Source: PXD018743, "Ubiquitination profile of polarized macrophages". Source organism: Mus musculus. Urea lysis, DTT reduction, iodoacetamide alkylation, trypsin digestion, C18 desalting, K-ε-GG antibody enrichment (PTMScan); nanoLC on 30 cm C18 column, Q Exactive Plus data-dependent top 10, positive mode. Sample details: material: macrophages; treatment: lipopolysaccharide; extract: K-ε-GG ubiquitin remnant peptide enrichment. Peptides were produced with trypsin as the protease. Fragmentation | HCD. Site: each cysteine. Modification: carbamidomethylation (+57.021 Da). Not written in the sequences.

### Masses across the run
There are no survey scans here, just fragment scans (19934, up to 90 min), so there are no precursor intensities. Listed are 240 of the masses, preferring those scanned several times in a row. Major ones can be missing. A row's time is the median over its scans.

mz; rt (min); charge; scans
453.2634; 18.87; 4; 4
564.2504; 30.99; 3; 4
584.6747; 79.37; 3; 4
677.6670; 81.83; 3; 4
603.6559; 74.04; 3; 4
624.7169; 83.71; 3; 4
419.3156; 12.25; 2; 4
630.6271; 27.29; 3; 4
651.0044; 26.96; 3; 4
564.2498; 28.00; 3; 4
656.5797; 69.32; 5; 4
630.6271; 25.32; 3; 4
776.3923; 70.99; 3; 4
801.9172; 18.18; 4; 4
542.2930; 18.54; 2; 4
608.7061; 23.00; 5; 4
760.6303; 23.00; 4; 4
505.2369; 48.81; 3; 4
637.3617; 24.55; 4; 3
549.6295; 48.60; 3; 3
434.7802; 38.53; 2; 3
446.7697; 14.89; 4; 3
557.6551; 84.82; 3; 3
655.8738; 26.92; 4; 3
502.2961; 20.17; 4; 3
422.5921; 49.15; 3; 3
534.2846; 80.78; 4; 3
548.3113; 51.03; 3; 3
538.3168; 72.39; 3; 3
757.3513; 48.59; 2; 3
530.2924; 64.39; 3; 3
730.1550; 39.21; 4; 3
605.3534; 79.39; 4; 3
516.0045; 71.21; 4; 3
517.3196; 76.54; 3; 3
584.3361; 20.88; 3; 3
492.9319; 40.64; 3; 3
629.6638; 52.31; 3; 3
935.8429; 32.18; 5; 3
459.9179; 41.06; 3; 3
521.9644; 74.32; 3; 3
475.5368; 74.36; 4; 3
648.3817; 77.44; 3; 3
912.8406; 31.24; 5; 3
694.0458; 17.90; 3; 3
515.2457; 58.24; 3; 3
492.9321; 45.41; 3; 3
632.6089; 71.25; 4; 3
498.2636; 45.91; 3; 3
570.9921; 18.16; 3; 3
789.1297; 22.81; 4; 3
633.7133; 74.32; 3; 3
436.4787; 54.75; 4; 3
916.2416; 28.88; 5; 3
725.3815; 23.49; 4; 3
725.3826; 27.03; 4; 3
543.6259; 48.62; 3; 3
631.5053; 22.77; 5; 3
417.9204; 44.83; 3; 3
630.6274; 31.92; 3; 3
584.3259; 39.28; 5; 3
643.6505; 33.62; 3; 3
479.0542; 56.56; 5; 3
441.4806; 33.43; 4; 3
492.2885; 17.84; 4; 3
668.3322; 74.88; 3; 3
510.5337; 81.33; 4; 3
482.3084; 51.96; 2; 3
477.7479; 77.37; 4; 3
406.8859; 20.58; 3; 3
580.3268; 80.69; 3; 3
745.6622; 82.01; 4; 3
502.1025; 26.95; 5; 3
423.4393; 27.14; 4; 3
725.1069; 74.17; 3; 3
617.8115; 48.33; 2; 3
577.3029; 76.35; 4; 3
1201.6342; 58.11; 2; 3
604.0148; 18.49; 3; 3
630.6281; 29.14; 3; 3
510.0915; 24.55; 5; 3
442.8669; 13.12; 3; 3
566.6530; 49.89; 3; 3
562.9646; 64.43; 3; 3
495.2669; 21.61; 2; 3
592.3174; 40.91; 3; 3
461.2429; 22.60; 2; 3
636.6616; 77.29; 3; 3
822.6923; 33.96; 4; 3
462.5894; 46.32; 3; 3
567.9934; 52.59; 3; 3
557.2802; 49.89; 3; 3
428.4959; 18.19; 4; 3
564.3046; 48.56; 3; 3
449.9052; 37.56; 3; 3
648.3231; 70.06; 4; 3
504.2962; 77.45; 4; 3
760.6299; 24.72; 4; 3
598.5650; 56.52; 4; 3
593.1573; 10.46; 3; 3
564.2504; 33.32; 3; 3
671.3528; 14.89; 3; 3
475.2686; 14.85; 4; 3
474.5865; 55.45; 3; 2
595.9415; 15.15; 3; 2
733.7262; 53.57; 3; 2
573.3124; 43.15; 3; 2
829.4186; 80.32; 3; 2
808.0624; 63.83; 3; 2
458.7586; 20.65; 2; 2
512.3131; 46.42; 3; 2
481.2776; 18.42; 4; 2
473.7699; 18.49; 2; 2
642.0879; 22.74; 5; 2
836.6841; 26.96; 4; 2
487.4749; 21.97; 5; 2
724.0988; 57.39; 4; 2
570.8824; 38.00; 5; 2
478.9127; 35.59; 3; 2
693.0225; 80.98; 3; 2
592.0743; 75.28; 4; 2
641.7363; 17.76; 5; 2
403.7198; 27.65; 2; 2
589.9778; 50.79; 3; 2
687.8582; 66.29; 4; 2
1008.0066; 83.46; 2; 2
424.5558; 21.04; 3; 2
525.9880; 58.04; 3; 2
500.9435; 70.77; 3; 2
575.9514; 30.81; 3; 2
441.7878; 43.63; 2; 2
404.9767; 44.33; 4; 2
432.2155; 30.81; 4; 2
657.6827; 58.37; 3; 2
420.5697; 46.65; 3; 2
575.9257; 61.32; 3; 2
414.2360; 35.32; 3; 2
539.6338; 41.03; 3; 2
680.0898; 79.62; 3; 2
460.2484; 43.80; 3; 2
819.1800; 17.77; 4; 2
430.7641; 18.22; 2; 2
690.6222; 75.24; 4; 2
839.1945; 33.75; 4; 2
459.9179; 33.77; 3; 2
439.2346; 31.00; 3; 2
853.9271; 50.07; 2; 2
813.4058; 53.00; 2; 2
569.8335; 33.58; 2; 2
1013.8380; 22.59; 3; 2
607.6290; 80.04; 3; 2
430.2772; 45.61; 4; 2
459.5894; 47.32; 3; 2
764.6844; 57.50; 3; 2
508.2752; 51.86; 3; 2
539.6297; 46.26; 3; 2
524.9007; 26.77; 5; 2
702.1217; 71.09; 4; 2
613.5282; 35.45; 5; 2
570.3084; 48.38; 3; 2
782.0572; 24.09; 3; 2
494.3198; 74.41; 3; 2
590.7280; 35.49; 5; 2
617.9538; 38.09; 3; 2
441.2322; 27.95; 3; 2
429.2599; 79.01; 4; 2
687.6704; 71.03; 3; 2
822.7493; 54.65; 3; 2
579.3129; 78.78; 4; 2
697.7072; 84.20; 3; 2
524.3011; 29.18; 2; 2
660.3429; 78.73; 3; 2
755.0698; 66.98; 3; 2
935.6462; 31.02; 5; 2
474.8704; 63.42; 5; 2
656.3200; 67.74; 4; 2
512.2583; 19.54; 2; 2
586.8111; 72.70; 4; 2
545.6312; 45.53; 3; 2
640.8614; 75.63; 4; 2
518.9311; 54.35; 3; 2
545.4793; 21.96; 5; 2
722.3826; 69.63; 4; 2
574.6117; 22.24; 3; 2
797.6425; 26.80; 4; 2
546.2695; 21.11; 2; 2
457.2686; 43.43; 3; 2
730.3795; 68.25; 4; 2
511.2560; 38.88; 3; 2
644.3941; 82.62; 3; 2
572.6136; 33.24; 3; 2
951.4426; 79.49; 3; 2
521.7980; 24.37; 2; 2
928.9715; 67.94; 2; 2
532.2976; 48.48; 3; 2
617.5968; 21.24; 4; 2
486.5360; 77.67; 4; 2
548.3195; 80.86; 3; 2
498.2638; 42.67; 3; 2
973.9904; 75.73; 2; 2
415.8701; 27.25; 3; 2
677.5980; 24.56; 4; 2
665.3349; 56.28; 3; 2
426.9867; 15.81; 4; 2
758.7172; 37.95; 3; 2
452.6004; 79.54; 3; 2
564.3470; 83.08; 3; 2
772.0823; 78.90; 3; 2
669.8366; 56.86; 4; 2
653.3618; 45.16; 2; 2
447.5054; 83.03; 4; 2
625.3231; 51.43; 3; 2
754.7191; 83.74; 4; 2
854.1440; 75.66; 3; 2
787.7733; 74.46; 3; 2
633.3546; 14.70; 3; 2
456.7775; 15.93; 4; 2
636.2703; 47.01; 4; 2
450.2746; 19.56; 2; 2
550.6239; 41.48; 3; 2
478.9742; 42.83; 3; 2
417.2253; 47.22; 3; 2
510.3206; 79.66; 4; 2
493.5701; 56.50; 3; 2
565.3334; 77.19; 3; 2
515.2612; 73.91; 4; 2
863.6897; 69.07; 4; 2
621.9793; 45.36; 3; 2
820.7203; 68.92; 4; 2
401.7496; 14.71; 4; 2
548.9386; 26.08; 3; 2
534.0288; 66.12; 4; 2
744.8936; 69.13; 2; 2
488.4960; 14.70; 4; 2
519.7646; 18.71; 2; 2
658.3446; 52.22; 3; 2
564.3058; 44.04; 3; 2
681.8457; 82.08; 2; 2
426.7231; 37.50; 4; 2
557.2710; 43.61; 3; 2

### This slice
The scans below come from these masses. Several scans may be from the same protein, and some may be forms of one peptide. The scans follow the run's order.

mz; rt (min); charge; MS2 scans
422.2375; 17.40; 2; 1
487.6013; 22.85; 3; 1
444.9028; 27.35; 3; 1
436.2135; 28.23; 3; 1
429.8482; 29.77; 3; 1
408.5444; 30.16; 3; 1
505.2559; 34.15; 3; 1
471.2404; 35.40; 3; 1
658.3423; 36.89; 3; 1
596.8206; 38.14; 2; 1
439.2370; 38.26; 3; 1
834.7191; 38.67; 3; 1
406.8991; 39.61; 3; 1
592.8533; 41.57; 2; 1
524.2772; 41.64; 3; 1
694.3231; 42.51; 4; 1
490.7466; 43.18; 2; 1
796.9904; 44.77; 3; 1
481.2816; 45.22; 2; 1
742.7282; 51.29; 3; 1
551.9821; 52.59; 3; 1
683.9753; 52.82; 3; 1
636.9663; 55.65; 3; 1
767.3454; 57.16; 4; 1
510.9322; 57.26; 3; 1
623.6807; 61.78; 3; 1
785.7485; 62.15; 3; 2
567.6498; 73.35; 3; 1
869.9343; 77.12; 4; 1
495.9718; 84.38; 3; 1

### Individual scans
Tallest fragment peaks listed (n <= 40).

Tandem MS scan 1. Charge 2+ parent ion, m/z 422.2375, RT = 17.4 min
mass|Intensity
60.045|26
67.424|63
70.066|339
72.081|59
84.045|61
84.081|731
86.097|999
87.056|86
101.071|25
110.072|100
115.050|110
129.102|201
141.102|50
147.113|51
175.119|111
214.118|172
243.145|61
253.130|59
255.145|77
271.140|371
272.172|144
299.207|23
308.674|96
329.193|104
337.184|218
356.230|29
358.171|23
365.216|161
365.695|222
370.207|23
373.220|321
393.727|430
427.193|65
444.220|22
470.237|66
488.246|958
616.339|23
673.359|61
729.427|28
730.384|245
Labelled peaks:
m/z 175.119: y1
m/z 272.172: y2
m/z 373.220: y3
m/z 488.246: y4
m/z 616.339: y5
m/z 308.674: y5++
m/z 729.427: y6
m/z 365.216: y6++
m/z 356.230: b3
m/z 255.145: y2-NH3
m/z 470.237: y4-H2O
m/z 87.056: a1
m/z 70.066: immonium P
m/z 84.081: immonium K-NH3
m/z 86.097: immonium L/I
Proposed peptide: NIKDTPR
Est. probability: 60%
Runners-up: NIDKTPR 15%

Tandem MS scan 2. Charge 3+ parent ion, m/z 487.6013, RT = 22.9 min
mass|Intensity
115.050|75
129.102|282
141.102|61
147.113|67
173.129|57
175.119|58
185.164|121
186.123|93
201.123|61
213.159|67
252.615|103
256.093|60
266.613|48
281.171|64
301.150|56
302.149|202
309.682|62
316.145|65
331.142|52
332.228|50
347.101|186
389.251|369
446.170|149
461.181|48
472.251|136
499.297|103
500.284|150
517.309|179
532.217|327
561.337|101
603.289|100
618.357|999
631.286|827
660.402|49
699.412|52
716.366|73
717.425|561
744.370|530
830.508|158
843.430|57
Labelled peaks:
m/z 147.113: y1
m/z 389.251: y2
m/z 517.309: y3
m/z 618.357: y4
m/z 309.682: y4++
m/z 717.425: y5
m/z 830.508: y6
m/z 186.123: b2
m/z 301.150: b3
m/z 461.181: b4
m/z 532.217: b5
m/z 266.613: b5++
m/z 631.286: b6
m/z 316.145: b6++
m/z 744.370: b7
m/z 129.102: y1-H2O
m/z 499.297: y3-H2O
m/z 500.284: y3-NH3
m/z 699.412: y5-H2O
m/z 603.289: a6
m/z 173.129: internal VT-CO
m/z 185.164: internal VI-CO
m/z 201.123: internal VT
m/z 213.159: internal VI
m/z 331.142: internal CAV
m/z 347.101: internal DCA
m/z 446.170: internal DCAV
m/z 472.251: internal TQK(gg)
Proposed peptide: GKDCAVIVTQK(gg)K
Est. probability: 99%

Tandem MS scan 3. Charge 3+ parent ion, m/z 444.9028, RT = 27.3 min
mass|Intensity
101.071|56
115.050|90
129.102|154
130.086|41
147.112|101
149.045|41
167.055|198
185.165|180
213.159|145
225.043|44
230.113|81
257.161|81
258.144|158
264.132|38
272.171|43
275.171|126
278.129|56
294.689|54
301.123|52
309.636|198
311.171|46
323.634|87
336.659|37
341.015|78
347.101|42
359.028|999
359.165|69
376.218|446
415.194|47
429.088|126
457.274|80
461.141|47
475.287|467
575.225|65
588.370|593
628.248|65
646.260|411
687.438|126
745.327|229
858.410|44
Labelled peaks:
m/z 147.112: y1
m/z 275.171: y2
m/z 376.218: y3
m/z 475.287: y4
m/z 588.370: y5
m/z 294.689: y5++
m/z 687.438: y6
m/z 415.194: b3
m/z 575.225: b4
m/z 646.260: b5
m/z 323.634: b5++
m/z 745.327: b6
m/z 858.410: b7
m/z 129.102: y1-H2O
m/z 130.086: y1-NH3
m/z 257.161: y2-H2O
m/z 258.144: y2-NH3
m/z 457.274: y4-H2O
m/z 628.248: b5-H2O
m/z 272.171: a2
m/z 185.165: internal VI-CO
m/z 213.159: internal VI
m/z 230.113: internal TQ
m/z 347.101: internal DCA
m/z 101.071: immonium Q
Proposed peptide: GK(gg)DCAVIVTQK
Est. probability: 99%

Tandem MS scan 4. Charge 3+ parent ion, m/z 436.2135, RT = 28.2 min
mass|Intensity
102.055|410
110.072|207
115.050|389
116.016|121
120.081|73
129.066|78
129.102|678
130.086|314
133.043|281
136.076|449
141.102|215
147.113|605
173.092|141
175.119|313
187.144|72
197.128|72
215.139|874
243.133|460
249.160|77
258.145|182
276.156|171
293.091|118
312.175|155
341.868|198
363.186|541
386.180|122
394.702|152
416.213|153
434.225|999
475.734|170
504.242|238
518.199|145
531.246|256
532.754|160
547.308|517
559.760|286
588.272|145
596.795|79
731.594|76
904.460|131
Labelled peaks:
m/z 147.113: y1
m/z 276.156: y2
m/z 363.186: y3
m/z 434.225: y4
m/z 547.308: y5
m/z 532.754: y8++
m/z 243.133: b2
m/z 129.102: y1-H2O
m/z 130.086: y1-NH3
m/z 258.145: y2-H2O
m/z 173.092: y3-H2O++
m/z 416.213: y4-H2O
m/z 588.272: y9-H2O++
m/z 215.139: a2
m/z 518.199: internal CDK(gg)
m/z 102.055: immonium E
m/z 133.043: immonium C(cam)
Proposed peptide: LECDK(gg)LASEK
Est. probability: 99%

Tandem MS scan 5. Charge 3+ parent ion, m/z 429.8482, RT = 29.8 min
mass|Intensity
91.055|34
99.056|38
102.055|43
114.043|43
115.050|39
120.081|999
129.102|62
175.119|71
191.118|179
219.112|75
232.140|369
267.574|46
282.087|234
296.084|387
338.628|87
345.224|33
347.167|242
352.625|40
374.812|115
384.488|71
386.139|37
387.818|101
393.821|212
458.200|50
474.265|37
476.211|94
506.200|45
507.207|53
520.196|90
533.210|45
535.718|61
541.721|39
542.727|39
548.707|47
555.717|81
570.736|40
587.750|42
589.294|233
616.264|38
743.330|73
Labelled peaks: no assignments
Proposed peptide: not identified

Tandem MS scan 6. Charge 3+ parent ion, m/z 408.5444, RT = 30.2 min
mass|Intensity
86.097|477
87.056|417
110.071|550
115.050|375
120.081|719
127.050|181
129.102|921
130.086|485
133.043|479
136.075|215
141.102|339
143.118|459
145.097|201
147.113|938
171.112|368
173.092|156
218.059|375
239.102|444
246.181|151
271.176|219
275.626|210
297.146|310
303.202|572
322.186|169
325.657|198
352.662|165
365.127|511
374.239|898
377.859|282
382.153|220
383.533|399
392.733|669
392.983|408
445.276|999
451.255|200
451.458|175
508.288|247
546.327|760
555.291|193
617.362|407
Labelled peaks:
m/z 147.113: y1
m/z 246.181: y2
m/z 303.202: y3
m/z 374.239: y4
m/z 445.276: y5
m/z 546.327: y6
m/z 617.362: y7
m/z 218.059: b2
m/z 365.127: b3
m/z 129.102: y1-H2O
m/z 130.086: y1-NH3
m/z 133.043: a1
m/z 145.097: internal AT-CO
m/z 173.092: internal AT
m/z 120.081: immonium F
Proposed peptide: CGFK(gg)ATAAGVK
Est. probability: 99%

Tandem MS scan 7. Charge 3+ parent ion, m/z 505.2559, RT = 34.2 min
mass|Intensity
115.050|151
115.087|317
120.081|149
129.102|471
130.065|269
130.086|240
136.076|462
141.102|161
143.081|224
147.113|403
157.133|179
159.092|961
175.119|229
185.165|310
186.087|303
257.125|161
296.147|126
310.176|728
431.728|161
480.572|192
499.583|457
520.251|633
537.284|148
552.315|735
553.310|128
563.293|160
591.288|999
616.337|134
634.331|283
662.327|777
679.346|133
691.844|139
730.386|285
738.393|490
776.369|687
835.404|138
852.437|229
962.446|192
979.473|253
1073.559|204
Labelled peaks:
m/z 147.113: y1
m/z 310.176: y2
m/z 552.315: y3
m/z 738.393: y4
m/z 852.437: y5
m/z 520.251: b4
m/z 591.288: b5
m/z 296.147: b5++
m/z 662.327: b6
m/z 776.369: b7
m/z 962.446: b8
m/z 129.102: y1-H2O
m/z 130.086: y1-NH3
m/z 835.404: y5-NH3
m/z 563.293: a5
m/z 634.331: a6
m/z 499.583: precursor-NH3+++
m/z 115.087: internal AA-CO
m/z 143.081: internal AA
m/z 186.087: internal AN
m/z 257.125: internal AAN
m/z 136.076: immonium Y
m/z 159.092: immonium W
Proposed peptide: ARYEAANWK(gg)YK
Est. probability: 99%

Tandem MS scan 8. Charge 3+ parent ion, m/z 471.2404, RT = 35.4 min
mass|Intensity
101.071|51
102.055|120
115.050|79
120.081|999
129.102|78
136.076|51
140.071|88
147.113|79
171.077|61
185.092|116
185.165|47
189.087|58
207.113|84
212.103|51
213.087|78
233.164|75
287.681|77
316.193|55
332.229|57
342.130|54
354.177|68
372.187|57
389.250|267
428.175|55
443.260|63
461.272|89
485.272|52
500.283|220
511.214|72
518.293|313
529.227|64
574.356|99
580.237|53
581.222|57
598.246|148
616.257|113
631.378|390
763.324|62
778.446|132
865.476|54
Labelled peaks:
m/z 147.113: y1
m/z 389.250: y2
m/z 518.293: y3
m/z 631.378: y4
m/z 316.193: y4++
m/z 778.446: y5
m/z 865.476: y6
m/z 129.102: y1-H2O
m/z 500.283: y3-H2O
m/z 212.103: b2-H2O
m/z 213.087: b2-NH3
m/z 342.130: b3-NH3
m/z 428.175: b4-H2O
m/z 529.227: b5-H2O
m/z 616.257: b6-H2O
m/z 763.324: b7-H2O
m/z 101.071: a1
m/z 171.077: internal ST-H2O
m/z 189.087: internal ST
m/z 354.177: internal EK(gg)-H2O
m/z 372.187: internal EK(gg)
m/z 485.272: internal LEK(gg)
m/z 102.055: immonium E
m/z 120.081: immonium F
Proposed peptide: QTESTSFLEK(gg)K
Est. probability: 99%

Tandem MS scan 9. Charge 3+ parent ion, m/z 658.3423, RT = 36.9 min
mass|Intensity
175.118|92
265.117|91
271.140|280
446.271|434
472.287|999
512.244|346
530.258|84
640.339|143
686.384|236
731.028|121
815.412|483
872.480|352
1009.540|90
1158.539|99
Labelled peaks:
m/z 175.118: y1
m/z 472.287: y4
m/z 686.384: y6
m/z 872.480: y8
m/z 1009.540: y9
m/z 815.412: y14++
m/z 265.117: internal TY
Proposed peptide: TK(gg)TYVQEHSVVDPVTR
Est. probability: 90%

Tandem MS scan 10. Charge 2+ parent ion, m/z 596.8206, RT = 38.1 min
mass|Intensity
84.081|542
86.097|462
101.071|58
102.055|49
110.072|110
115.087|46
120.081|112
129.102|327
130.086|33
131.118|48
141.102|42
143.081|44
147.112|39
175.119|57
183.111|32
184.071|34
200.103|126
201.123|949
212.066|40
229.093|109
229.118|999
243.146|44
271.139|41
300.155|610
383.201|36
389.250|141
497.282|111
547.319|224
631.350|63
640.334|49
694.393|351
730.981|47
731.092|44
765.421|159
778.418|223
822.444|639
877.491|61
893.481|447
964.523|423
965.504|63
Labelled peaks:
m/z 147.112: y1
m/z 389.250: y2
m/z 547.319: y4
m/z 694.393: y5
m/z 765.421: y6
m/z 822.444: y7
m/z 893.481: y8
m/z 964.523: y9
m/z 229.118: b2
m/z 300.155: b3
m/z 129.102: y1-H2O
m/z 130.086: y1-NH3
m/z 201.123: a2
m/z 115.087: internal AA-CO
m/z 143.081: internal AA
m/z 200.103: internal AAG
m/z 271.139: internal AAGA
m/z 84.081: immonium K-NH3
m/z 86.097: immonium L/I
m/z 120.081: immonium F
Proposed peptide: DLAAGAFGTK(gg)K
Est. probability: 99%

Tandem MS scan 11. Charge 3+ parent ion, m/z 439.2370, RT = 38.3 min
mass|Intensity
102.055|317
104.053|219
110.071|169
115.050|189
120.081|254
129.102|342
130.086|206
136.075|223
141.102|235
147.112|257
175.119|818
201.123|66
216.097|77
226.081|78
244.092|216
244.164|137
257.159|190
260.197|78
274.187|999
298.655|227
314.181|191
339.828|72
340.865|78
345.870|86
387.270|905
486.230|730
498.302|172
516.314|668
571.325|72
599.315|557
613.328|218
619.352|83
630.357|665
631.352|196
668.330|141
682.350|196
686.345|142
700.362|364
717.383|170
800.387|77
Labelled peaks:
m/z 175.119: y1
m/z 274.187: y2
m/z 387.270: y3
m/z 516.314: y4
m/z 630.357: y5
m/z 717.383: y6
m/z 314.181: b2
m/z 486.230: b4
m/z 599.315: b5
m/z 686.345: b6
m/z 800.387: b7
m/z 257.159: y2-NH3
m/z 498.302: y4-H2O
m/z 613.328: y5-NH3
m/z 700.362: y6-NH3
m/z 668.330: b6-H2O
m/z 201.123: internal LS
m/z 216.097: internal NE-CO
m/z 226.081: internal NE-H2O
m/z 244.092: internal NE
m/z 102.055: immonium E
Proposed peptide: K(gg)AGDLSNELVR
Est. probability: 99%

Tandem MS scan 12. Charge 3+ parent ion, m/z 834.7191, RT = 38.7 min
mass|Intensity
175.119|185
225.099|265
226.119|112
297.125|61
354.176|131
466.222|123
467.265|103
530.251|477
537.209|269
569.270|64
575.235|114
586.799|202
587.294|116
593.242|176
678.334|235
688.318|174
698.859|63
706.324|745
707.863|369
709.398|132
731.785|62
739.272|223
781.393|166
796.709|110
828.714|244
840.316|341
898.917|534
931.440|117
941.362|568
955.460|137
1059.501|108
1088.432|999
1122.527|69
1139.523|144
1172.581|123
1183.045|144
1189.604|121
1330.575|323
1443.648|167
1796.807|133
Labelled peaks:
m/z 175.119: y1
m/z 537.209: y4
m/z 739.272: y6
m/z 840.316: y7
m/z 941.362: y8
m/z 1088.432: y9
m/z 1330.575: y10
m/z 1443.648: y11
m/z 1796.807: y14
m/z 898.917: y14++
m/z 955.460: y15++
m/z 1139.523: y19++
m/z 1183.045: y20++
m/z 225.099: b2
m/z 593.242: b6
m/z 297.125: b6++
m/z 706.324: b7
m/z 931.440: b9
m/z 466.222: b9++
m/z 1059.501: b10
m/z 530.251: b10++
m/z 1172.581: b11
m/z 586.799: b11++
m/z 707.863: b12++
m/z 781.393: b13++
m/z 575.235: b6-H2O
m/z 688.318: b7-H2O
m/z 698.859: b12-H2O++
m/z 678.334: a7
m/z 828.714: precursor-H2O+++
m/z 226.119: internal PQ
m/z 354.176: internal PQQ
m/z 467.265: internal LPQQ
m/z 709.398: internal PQQLK(gg)
Proposed peptide: HSGSSHLPQQLK(gg)FTTSDSCDR
Est. probability: 99%

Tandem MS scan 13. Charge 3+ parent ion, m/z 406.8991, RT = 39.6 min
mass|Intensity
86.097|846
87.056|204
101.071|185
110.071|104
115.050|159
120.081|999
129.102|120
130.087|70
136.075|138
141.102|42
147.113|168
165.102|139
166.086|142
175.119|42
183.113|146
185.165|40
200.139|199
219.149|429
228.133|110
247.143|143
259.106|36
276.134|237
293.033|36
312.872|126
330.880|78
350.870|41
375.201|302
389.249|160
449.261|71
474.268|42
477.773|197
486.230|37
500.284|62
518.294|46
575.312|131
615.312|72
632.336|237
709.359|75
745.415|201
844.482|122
Labelled peaks:
m/z 147.113: y1
m/z 389.249: y2
m/z 518.294: y3
m/z 632.336: y4
m/z 745.415: y5
m/z 844.482: y6
m/z 247.143: b2
m/z 375.201: b3
m/z 474.268: b4
m/z 129.102: y1-H2O
m/z 130.087: y1-NH3
m/z 500.284: y3-H2O
m/z 615.312: y4-NH3
m/z 477.773: y7-H2O++
m/z 219.149: a2
m/z 200.139: internal QV-CO
m/z 228.133: internal QV
m/z 276.134: internal FQ
m/z 486.230: internal NEK(gg)
m/z 86.097: immonium L/I
m/z 87.056: immonium N
m/z 101.071: immonium Q
m/z 120.081: immonium F
Proposed peptide: VFQVLNEK(gg)K
Est. probability: 99%

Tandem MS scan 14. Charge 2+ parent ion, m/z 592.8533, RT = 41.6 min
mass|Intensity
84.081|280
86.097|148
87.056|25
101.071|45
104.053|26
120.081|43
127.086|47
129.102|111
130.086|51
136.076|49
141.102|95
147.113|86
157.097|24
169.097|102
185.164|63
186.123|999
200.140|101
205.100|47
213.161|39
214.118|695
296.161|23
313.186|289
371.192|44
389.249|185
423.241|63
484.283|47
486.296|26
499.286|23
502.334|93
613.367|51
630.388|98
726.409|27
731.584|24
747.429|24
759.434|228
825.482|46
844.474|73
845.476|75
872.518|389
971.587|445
Labelled peaks:
m/z 147.113: y1
m/z 389.249: y2
m/z 502.334: y3
m/z 630.388: y4
m/z 759.434: y5
m/z 872.518: y6
m/z 971.587: y7
m/z 486.296: y7++
m/z 214.118: b2
m/z 313.186: b3
m/z 129.102: y1-H2O
m/z 130.086: y1-NH3
m/z 613.367: y4-NH3
m/z 296.161: b3-NH3
m/z 87.056: a1
m/z 186.123: a2
m/z 185.164: internal VL-CO
m/z 213.161: internal VL
m/z 371.192: internal LEQ
m/z 484.283: internal QLK(gg)
m/z 84.081: immonium K-NH3
m/z 86.097: immonium L/I
m/z 101.071: immonium Q
Proposed peptide: NVVLEQLK(gg)K
Est. probability: 99%

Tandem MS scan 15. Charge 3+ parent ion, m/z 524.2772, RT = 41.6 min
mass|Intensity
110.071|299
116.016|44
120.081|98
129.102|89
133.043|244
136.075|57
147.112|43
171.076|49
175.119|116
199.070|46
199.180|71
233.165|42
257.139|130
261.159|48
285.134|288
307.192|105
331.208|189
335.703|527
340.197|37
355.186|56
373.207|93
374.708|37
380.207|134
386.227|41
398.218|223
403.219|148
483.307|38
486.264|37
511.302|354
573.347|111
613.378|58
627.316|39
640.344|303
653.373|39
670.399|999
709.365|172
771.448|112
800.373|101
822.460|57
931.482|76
Labelled peaks:
m/z 175.119: y1
m/z 331.208: y3
m/z 573.347: y4
m/z 670.399: y5
m/z 335.703: y5++
m/z 771.448: y6
m/z 386.227: y6++
m/z 931.482: y7
m/z 285.134: b2
m/z 398.218: b3
m/z 511.302: b4
m/z 640.344: b5
m/z 800.373: b6
m/z 653.373: y5-NH3
m/z 380.207: b3-H2O
m/z 257.139: a2
m/z 483.307: a4
m/z 233.165: internal FL-CO
m/z 261.159: internal FL
m/z 340.197: internal PK(gg)
m/z 110.071: immonium H
m/z 120.081: immonium F
m/z 133.043: immonium C(cam)
Proposed peptide: HFLIECTPK(gg)GVR
Est. probability: 99%

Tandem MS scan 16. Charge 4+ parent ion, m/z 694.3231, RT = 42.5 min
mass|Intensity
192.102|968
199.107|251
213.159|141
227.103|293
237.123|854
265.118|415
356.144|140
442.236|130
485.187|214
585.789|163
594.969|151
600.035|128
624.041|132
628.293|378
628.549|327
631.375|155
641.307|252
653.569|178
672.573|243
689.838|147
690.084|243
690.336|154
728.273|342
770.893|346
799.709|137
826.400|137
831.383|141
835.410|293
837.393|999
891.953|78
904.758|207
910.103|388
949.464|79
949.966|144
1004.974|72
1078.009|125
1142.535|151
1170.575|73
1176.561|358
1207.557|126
Labelled peaks:
m/z 631.375: y6
m/z 442.236: y8++
m/z 1170.575: y11
m/z 585.789: y11++
m/z 770.893: y13++
m/z 835.410: y14++
m/z 891.953: y15++
m/z 594.969: y15+++
m/z 949.464: y16++
m/z 1078.009: y18++
m/z 1142.535: y19++
m/z 837.393: y21+++
m/z 628.293: y21++++
m/z 265.118: b2
m/z 641.307: y12-NH3++
m/z 826.400: y14-H2O++
m/z 1004.974: y17-NH3++
m/z 237.123: a2
m/z 199.107: internal TP
m/z 213.159: internal LV
m/z 227.103: internal PE
m/z 356.144: internal PEE
m/z 485.187: internal PEEE
m/z 728.273: internal PEEEQD
m/z 628.549: y21++++ iso1
m/z 949.966: y16++ iso1
Proposed peptide: YTPEEEQDLEK(gg)QGTEHDGQSLVK
Est. probability: 99%

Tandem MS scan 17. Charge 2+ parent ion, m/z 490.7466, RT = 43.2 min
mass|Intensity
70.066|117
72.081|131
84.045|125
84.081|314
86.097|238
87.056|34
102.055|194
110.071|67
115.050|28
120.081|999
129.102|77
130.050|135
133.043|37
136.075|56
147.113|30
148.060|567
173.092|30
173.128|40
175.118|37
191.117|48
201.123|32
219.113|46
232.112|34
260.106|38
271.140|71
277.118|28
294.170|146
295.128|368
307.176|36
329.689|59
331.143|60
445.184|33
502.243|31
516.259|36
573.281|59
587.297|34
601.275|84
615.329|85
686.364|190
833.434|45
Labelled peaks:
m/z 148.060: y1
m/z 295.128: y2
m/z 516.259: b3
m/z 615.329: b4
m/z 686.364: b5
m/z 833.434: b6
m/z 130.050: y1-H2O
m/z 277.118: y2-H2O
m/z 191.117: internal AF-CO
m/z 219.113: internal AF
m/z 232.112: internal CV-CO
m/z 260.106: internal CV
m/z 331.143: internal CVA
m/z 502.243: internal K(gg)CV
m/z 573.281: internal K(gg)CVA
m/z 72.081: immonium V
m/z 84.045: immonium E-H2O
m/z 86.097: immonium L/I
m/z 102.055: immonium E
m/z 120.081: immonium F
m/z 133.043: immonium C(cam)
Proposed peptide: IK(gg)CVAFE
Est. probability: 95%

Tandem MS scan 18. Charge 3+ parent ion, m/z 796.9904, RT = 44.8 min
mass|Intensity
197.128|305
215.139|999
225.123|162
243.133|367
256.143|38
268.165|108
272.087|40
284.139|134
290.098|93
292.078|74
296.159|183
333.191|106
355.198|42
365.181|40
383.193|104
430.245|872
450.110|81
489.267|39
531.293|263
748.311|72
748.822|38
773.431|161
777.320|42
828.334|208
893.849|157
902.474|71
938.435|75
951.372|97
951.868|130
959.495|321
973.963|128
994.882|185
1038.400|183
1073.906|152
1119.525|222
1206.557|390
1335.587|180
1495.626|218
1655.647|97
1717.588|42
Labelled peaks:
m/z 333.191: y2
m/z 430.245: y3
m/z 531.293: y4
m/z 773.431: y5
m/z 902.474: y6
m/z 959.495: y7
m/z 1119.525: y8
m/z 1206.557: y9
m/z 1335.587: y10
m/z 1495.626: y11
m/z 748.311: y11++
m/z 1655.647: y12
m/z 828.334: y12++
m/z 893.849: y13++
m/z 951.372: y14++
m/z 994.882: y15++
m/z 1038.400: y16++
m/z 1073.906: y17++
m/z 243.133: b2
m/z 225.123: b2-H2O
m/z 296.159: b3-H2O
m/z 383.193: b4-H2O
m/z 215.139: a2
m/z 256.143: internal PW-CO
m/z 272.087: internal SSD-H2O
m/z 284.139: internal PW
m/z 290.098: internal SSD
m/z 292.078: internal MC
m/z 450.110: internal CCE
m/z 951.868: y14++ iso1
Proposed peptide: ELASSDMCCESCGEK(gg)TPWK
Est. probability: 99%

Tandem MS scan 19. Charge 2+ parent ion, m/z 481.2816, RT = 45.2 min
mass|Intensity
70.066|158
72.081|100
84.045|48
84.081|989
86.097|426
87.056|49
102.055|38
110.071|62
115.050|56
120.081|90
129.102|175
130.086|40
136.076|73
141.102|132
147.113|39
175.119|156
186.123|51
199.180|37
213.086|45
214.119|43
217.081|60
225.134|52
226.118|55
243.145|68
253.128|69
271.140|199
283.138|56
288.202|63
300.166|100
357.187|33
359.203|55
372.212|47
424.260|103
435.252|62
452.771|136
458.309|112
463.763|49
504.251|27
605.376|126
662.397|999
Labelled peaks:
m/z 175.119: y1
m/z 288.202: y2
m/z 458.309: y4
m/z 605.376: y5
m/z 662.397: y6
m/z 452.771: y7++
m/z 300.166: b2
m/z 357.187: b3
m/z 504.251: b4
m/z 283.138: b2-NH3
m/z 86.097: immonium L/I
m/z 120.081: immonium F
Proposed peptide: GK(gg)GFGLLR
Est. probability: 99%

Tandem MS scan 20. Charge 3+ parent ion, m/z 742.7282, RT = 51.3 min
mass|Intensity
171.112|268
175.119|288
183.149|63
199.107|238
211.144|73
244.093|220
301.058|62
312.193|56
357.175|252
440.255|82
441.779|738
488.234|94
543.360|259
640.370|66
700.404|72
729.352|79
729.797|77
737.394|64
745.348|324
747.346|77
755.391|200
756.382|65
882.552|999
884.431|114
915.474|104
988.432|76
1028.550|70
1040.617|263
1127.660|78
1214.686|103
Labelled peaks:
m/z 175.119: y1
m/z 543.360: y5
m/z 882.552: y7
m/z 441.779: y7++
m/z 1040.617: y9
m/z 1127.660: y10
m/z 1214.686: y11
m/z 199.107: b2
m/z 312.193: b3
m/z 440.255: b5
m/z 640.370: b7
m/z 755.391: b8
m/z 884.431: b9
m/z 171.112: a2
m/z 183.149: internal PL-CO
m/z 211.144: internal PL
Proposed peptide: TPLGASLDEQSSGTPK(gg)GVLVR
Est. probability: 99%

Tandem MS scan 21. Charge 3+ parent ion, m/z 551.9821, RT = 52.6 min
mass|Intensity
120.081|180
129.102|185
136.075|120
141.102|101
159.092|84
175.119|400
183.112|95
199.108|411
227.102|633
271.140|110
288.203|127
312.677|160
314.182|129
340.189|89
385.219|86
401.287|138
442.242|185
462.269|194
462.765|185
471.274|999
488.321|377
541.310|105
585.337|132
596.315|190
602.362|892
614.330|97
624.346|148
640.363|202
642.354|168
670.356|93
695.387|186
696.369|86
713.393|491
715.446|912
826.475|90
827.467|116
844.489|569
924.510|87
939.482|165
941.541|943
Labelled peaks:
m/z 175.119: y1
m/z 288.203: y2
m/z 401.287: y3
m/z 488.321: y4
m/z 602.362: y5
m/z 715.446: y6
m/z 844.489: y7
m/z 941.541: y8
m/z 471.274: y8++
m/z 314.182: b2
m/z 442.242: b3
m/z 541.310: b4
m/z 642.354: b5
m/z 713.393: b6
m/z 939.482: b8
m/z 585.337: y5-NH3
m/z 826.475: y7-H2O
m/z 827.467: y7-NH3
m/z 924.510: y8-NH3
m/z 462.269: y8-H2O++
m/z 462.765: y8-NH3++
m/z 624.346: b5-H2O
m/z 312.677: b5-H2O++
m/z 695.387: b6-H2O
m/z 696.369: b6-NH3
m/z 199.108: internal PE-CO
m/z 227.102: internal PE
m/z 340.189: internal PEL
Proposed peptide: AK(gg)QVTAPELNSIIR
Est. probability: 99%

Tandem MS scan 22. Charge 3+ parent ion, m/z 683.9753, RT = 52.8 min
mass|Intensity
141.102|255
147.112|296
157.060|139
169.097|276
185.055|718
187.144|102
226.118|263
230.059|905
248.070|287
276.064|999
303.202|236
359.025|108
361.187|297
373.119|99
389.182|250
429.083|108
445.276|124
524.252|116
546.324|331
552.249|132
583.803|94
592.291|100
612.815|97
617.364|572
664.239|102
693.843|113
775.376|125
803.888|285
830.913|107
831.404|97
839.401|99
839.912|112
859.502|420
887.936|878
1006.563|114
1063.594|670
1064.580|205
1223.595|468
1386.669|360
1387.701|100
Relative to scan 6, the neutral mass is about 826.29 Da heavier. The peaks in common include scan 6's y1, y3, y5, y6 and y7.
Labelled peaks:
m/z 147.112: y1
m/z 303.202: y3
m/z 445.276: y5
m/z 546.324: y6
m/z 617.364: y7
m/z 859.502: y8
m/z 1006.563: y9
m/z 1063.594: y10
m/z 1386.669: y12
m/z 693.843: y12++
m/z 775.376: y13++
m/z 803.888: y14++
m/z 839.401: y15++
m/z 887.936: y16++
m/z 592.291: y16+++
m/z 276.064: b2
m/z 373.119: b3
m/z 664.239: b6
m/z 248.070: a2
m/z 141.102: internal PA-CO
m/z 169.097: internal PA
m/z 226.118: internal PAG
m/z 389.182: internal PAGY
Proposed peptide: CDPAGYYCGFK(gg)ATAAGVK
Est. probability: 99%

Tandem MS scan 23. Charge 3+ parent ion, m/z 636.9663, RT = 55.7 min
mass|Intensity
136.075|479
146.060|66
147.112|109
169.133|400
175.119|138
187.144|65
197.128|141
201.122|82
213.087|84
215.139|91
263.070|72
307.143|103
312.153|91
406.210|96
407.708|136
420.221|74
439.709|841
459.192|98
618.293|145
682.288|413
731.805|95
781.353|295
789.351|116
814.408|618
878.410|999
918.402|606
Labelled peaks:
m/z 147.112: y1
m/z 307.143: y2
m/z 420.221: y3
m/z 682.288: y5
m/z 781.353: y6
m/z 878.410: y7
m/z 439.709: y7++
m/z 406.210: b2
m/z 789.351: b5
m/z 918.402: b6
m/z 618.293: y5-CH4SO
m/z 814.408: y7-CH4SO
m/z 407.708: y7-CH4SO++
m/z 169.133: internal PV-CO
m/z 197.128: internal PV
m/z 263.070: internal DM(ox)
m/z 312.153: internal PVD
m/z 459.192: internal PVDM(ox)
m/z 136.075: immonium Y
Proposed peptide: YK(gg)YGYEIPVDM(ox)LCK
Est. probability: 99%

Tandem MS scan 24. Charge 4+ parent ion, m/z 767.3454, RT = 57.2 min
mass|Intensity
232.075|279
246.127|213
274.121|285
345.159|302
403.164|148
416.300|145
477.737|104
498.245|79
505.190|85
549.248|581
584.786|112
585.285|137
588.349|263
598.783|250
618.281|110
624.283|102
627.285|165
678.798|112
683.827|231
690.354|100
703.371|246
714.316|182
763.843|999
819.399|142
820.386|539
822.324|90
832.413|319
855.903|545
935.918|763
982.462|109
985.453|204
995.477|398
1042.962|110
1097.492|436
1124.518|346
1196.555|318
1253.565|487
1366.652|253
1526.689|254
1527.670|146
Labelled peaks:
m/z 416.300: y3
m/z 588.349: y5
m/z 703.371: y6
m/z 832.413: y7
m/z 995.477: y8
m/z 498.245: y8++
m/z 1124.518: y9
m/z 1253.565: y10
m/z 627.285: y10++
m/z 1366.652: y11
m/z 683.827: y11++
m/z 1526.689: y12
m/z 763.843: y12++
m/z 820.386: y13++
m/z 855.903: y14++
m/z 935.918: y15++
m/z 624.283: y15+++
m/z 985.453: y16++
m/z 1042.962: y17++
m/z 690.354: b5
m/z 819.399: b6
m/z 982.462: b7
m/z 1097.492: b8
m/z 549.248: b8++
m/z 1196.555: b9
m/z 598.783: b9++
m/z 678.798: b10++
m/z 714.316: b11++
m/z 618.281: y10-H2O++
m/z 232.075: internal CA
m/z 246.127: internal IC-CO
m/z 274.121: internal IC
m/z 345.159: internal CAI
m/z 403.164: internal CLE
m/z 505.190: internal CAIC
Proposed peptide: FK(gg)KGDEYDVCAICLEEYEDGDKLR
Est. probability: 45%
Runners-up: FKK(gg)GDEYDVCAICLEEYEDGDKLR 45%

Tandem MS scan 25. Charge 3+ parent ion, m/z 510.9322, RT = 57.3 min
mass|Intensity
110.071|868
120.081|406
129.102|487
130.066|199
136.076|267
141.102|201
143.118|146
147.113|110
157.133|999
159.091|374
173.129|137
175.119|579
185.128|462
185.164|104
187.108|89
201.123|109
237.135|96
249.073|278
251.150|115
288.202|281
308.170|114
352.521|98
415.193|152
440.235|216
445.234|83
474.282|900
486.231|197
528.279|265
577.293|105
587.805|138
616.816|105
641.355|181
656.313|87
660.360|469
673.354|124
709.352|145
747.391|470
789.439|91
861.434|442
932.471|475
Labelled peaks:
m/z 175.119: y1
m/z 288.202: y2
m/z 474.282: y3
m/z 660.360: y4
m/z 747.391: y5
m/z 861.434: y6
m/z 932.471: y7
m/z 587.805: y8++
m/z 709.352: y11++
m/z 185.128: b2
m/z 157.133: a2
m/z 415.193: internal GDK(gg)
m/z 486.231: internal AGDK(gg)
m/z 159.091: immonium W
Proposed peptide: LAGDK(gg)ANSWWLR
Est. probability: 99%

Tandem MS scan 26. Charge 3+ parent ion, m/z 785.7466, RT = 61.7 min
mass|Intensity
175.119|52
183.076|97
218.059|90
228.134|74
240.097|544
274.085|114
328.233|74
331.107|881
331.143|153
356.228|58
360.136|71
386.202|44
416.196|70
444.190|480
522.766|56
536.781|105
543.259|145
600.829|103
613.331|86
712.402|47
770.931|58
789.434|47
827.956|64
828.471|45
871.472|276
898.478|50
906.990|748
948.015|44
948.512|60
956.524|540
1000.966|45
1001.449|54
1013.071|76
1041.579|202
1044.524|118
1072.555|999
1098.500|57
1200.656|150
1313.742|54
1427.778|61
Labelled peaks:
m/z 175.119: y1
m/z 789.434: y5
m/z 1072.555: y8
m/z 536.781: y8++
m/z 1200.656: y9
m/z 600.829: y9++
m/z 1313.742: y10
m/z 1427.778: y11
m/z 770.931: y12++
m/z 827.956: y13++
m/z 871.472: y14++
m/z 906.990: y15++
m/z 956.524: y16++
m/z 1013.071: y17++
m/z 1041.579: y18++
m/z 274.085: b2
m/z 331.107: b3
m/z 444.190: b4
m/z 543.259: b5
m/z 898.478: y15-NH3++
m/z 948.015: y16-NH3++
m/z 416.196: a4
m/z 218.059: internal CG
m/z 228.134: internal NL
m/z 328.233: internal LK(gg)-CO
m/z 331.143: internal CGL
m/z 356.228: internal LK(gg)
m/z 386.202: internal ASNL
m/z 948.512: y16-NH3++ iso1
Proposed peptide: (ac)-ACGLVASNLNLKPGECLK(gg)VR
Est. probability: 99%

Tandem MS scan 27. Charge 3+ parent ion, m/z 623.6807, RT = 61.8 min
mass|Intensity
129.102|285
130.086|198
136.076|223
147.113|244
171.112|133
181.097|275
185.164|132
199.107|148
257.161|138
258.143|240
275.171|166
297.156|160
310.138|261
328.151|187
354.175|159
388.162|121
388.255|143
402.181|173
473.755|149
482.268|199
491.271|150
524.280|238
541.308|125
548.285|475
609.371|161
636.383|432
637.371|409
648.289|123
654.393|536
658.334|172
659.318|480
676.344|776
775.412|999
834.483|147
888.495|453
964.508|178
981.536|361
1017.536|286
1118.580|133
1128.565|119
Labelled peaks:
m/z 147.113: y1
m/z 275.171: y2
m/z 388.255: y3
m/z 548.285: y4
m/z 676.344: y5
m/z 775.412: y6
m/z 888.495: y7
m/z 1017.536: y8
m/z 1118.580: y9
m/z 541.308: b4
m/z 654.393: b5
m/z 981.536: b8
m/z 491.271: b8++
m/z 129.102: y1-H2O
m/z 130.086: y1-NH3
m/z 257.161: y2-H2O
m/z 258.143: y2-NH3
m/z 659.318: y5-NH3
m/z 354.175: b2-NH3
m/z 524.280: b4-NH3
m/z 636.383: b5-H2O
m/z 637.371: b5-NH3
m/z 834.483: b7-H2O
m/z 964.508: b8-NH3
m/z 482.268: b8-H2O++
m/z 171.112: internal AV
m/z 181.097: internal PT-H2O
m/z 199.107: internal PT
m/z 310.138: internal PTE-H2O
m/z 328.151: internal PTE
m/z 388.162: internal VQC
m/z 402.181: internal QCL
Proposed peptide: QK(gg)AVLPTELVQCLQK
Est. probability: 99%

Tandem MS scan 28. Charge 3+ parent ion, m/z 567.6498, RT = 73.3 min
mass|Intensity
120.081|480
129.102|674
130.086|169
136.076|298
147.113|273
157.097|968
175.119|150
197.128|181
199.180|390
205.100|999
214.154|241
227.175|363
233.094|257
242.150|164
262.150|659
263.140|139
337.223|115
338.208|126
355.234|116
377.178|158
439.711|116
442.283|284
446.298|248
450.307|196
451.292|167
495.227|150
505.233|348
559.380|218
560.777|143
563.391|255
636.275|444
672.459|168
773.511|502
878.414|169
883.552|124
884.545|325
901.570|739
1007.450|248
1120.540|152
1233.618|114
Labelled peaks:
m/z 175.119: y1
m/z 262.150: y2
m/z 377.178: y3
m/z 505.233: y4
m/z 636.275: y5
m/z 878.414: y6
m/z 439.711: y6++
m/z 1007.450: y7
m/z 1120.540: y8
m/z 560.777: y8++
m/z 1233.618: y9
m/z 242.150: b2
m/z 355.234: b3
m/z 495.227: y7-H2O++
m/z 337.223: b3-H2O
m/z 338.208: b3-NH3
m/z 450.307: b4-H2O
m/z 451.292: b4-NH3
m/z 563.391: b5-H2O
m/z 214.154: a2
Proposed peptide: QLLLLLEK(gg)MQDSR
Est. probability: 99%

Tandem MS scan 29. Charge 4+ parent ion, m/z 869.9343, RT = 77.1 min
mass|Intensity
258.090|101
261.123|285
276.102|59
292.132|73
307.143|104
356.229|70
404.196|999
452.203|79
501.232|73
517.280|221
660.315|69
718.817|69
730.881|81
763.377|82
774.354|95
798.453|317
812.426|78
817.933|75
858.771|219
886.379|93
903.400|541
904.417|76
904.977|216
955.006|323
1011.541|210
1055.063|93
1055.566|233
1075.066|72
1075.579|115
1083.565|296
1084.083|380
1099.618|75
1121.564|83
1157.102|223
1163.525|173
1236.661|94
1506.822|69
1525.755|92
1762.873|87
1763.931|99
Labelled peaks:
m/z 307.143: y2
m/z 404.196: y3
m/z 517.280: y4
m/z 798.453: y7
m/z 1099.618: y10
m/z 1236.661: y11
m/z 812.426: y14++
m/z 955.006: y17++
m/z 1011.541: y18++
m/z 1055.063: y19++
m/z 1083.565: y20++
m/z 1157.102: y21++
m/z 356.229: b2
m/z 660.315: b5
m/z 774.354: b6
m/z 903.400: b7
m/z 452.203: b7++
m/z 1163.525: b9
m/z 1075.066: y20-NH3++
m/z 886.379: b7-NH3
m/z 718.817: b12-H2O++
m/z 258.090: internal PC
m/z 261.123: internal PY
m/z 1055.566: y19++ iso1
Proposed peptide: LK(gg)GCSNEPYFGSLTALVCQHSITPLALPCK as its M+1 isotope
Est. probability: 99%

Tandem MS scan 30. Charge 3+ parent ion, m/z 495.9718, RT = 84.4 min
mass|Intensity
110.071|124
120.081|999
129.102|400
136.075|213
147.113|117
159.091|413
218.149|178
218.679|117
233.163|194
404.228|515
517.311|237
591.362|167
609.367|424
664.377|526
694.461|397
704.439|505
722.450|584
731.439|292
Labelled peaks: no assignments
Proposed peptide: unassigned

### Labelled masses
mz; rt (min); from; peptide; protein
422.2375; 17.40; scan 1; NIKDTPR (uncertain); -
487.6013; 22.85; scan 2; GKDCAVIVTQK(gg)K; Psma6
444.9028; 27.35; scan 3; GK(gg)DCAVIVTQK; Psma6
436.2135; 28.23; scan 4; LECDK(gg)LASEK; Tle5
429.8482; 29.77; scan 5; unknown; -
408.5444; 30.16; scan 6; CGFK(gg)ATAAGVK; Psma6
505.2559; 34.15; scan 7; ARYEAANWK(gg)YK; Psma6
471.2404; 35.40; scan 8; QTESTSFLEK(gg)K; Psma6
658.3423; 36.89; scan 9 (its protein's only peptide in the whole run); TK(gg)TYVQEHSVVDPVTR; Prelid3b (rests on one peptide)
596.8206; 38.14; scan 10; DLAAGAFGTK(gg)K; Hltf
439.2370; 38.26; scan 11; K(gg)AGDLSNELVR; Tns3
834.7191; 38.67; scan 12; HSGSSHLPQQLK(gg)FTTSDSCDR; Tle5
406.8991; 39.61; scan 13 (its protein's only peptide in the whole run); VFQVLNEK(gg)K; Ttk (rests on one peptide)
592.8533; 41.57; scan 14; NVVLEQLK(gg)K; Hltf
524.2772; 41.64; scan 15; HFLIECTPK(gg)GVR; Tns3
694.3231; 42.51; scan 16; YTPEEEQDLEK(gg)QGTEHDGQSLVK; Itprid2
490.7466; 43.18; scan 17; IK(gg)CVAFE; Lgals1
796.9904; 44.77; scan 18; ELASSDMCCESCGEK(gg)TPWK; Usp18
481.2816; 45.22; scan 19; GK(gg)GFGLLR; Usp18
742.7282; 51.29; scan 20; TPLGASLDEQSSGTPK(gg)GVLVR; Itprid2
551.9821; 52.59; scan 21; AK(gg)QVTAPELNSIIR; Tle5
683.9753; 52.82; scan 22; CDPAGYYCGFK(gg)ATAAGVK; Psma6
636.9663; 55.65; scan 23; YK(gg)YGYEIPVDM(ox)LCK; Psma6
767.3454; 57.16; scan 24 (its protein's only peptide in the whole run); FK(gg)KGDEYDVCAICLEEYEDGDKLR (site uncertain); Rnf13 (rests on one peptide)
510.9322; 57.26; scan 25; LAGDK(gg)ANSWWLR; Atic
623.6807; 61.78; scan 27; QK(gg)AVLPTELVQCLQK; Usp18
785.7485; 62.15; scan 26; (ac)-ACGLVASNLNLKPGECLK(gg)VR; Lgals1
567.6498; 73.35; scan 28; QLLLLLEK(gg)MQDSR; Usp18
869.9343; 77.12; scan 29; LK(gg)GCSNEPYFGSLTALVCQHSITPLALPCK as its M+1 isotope; Tns3
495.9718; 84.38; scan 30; unknown; -

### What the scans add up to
- Scans 2, 3, 6, 7, 8, 22 and 23: 7 peptides of Proteasome subunit alpha type-6 (Psma6, Q9QUM9). These scans cover residues 44-55, 94-116 and 154-182 of its 246 residues.
- Scans 4, 12 and 21: 3 peptides of TLE family member 5 (Tle5, P63002). These scans cover residues 8-28, 45-54 and 111-124 of its 197 residues.
- Scans 10 and 14: 2 peptides of Helicase-like transcription factor (Hltf, Q6PCN7). These scans cover residues 158-166 and 973-983 of its 1003 residues.
- Scans 11, 15 and 29: 3 peptides of Tensin-3 (Tns3, Q5SSZ5). These scans cover residues 1220-1272 of its 1440 residues.
- Scans 16 and 20: 2 peptides of Protein ITPRID2 (Itprid2, Q922B9). These scans cover residues 85-105 and 774-796 of its 1252 residues.
- Scans 17 and 26: 2 peptides of Galectin-1 (Lgals1, P16045). These scans cover residues 2-21 and 129-135 of its 135 residues.
- Scans 18, 19, 27 and 28: 4 peptides of Ubl carboxyl-terminal hydrolase 18 (Usp18, Q9WTV6). These scans cover residues 2-9, 99-126 and 218-236 of its 368 residues.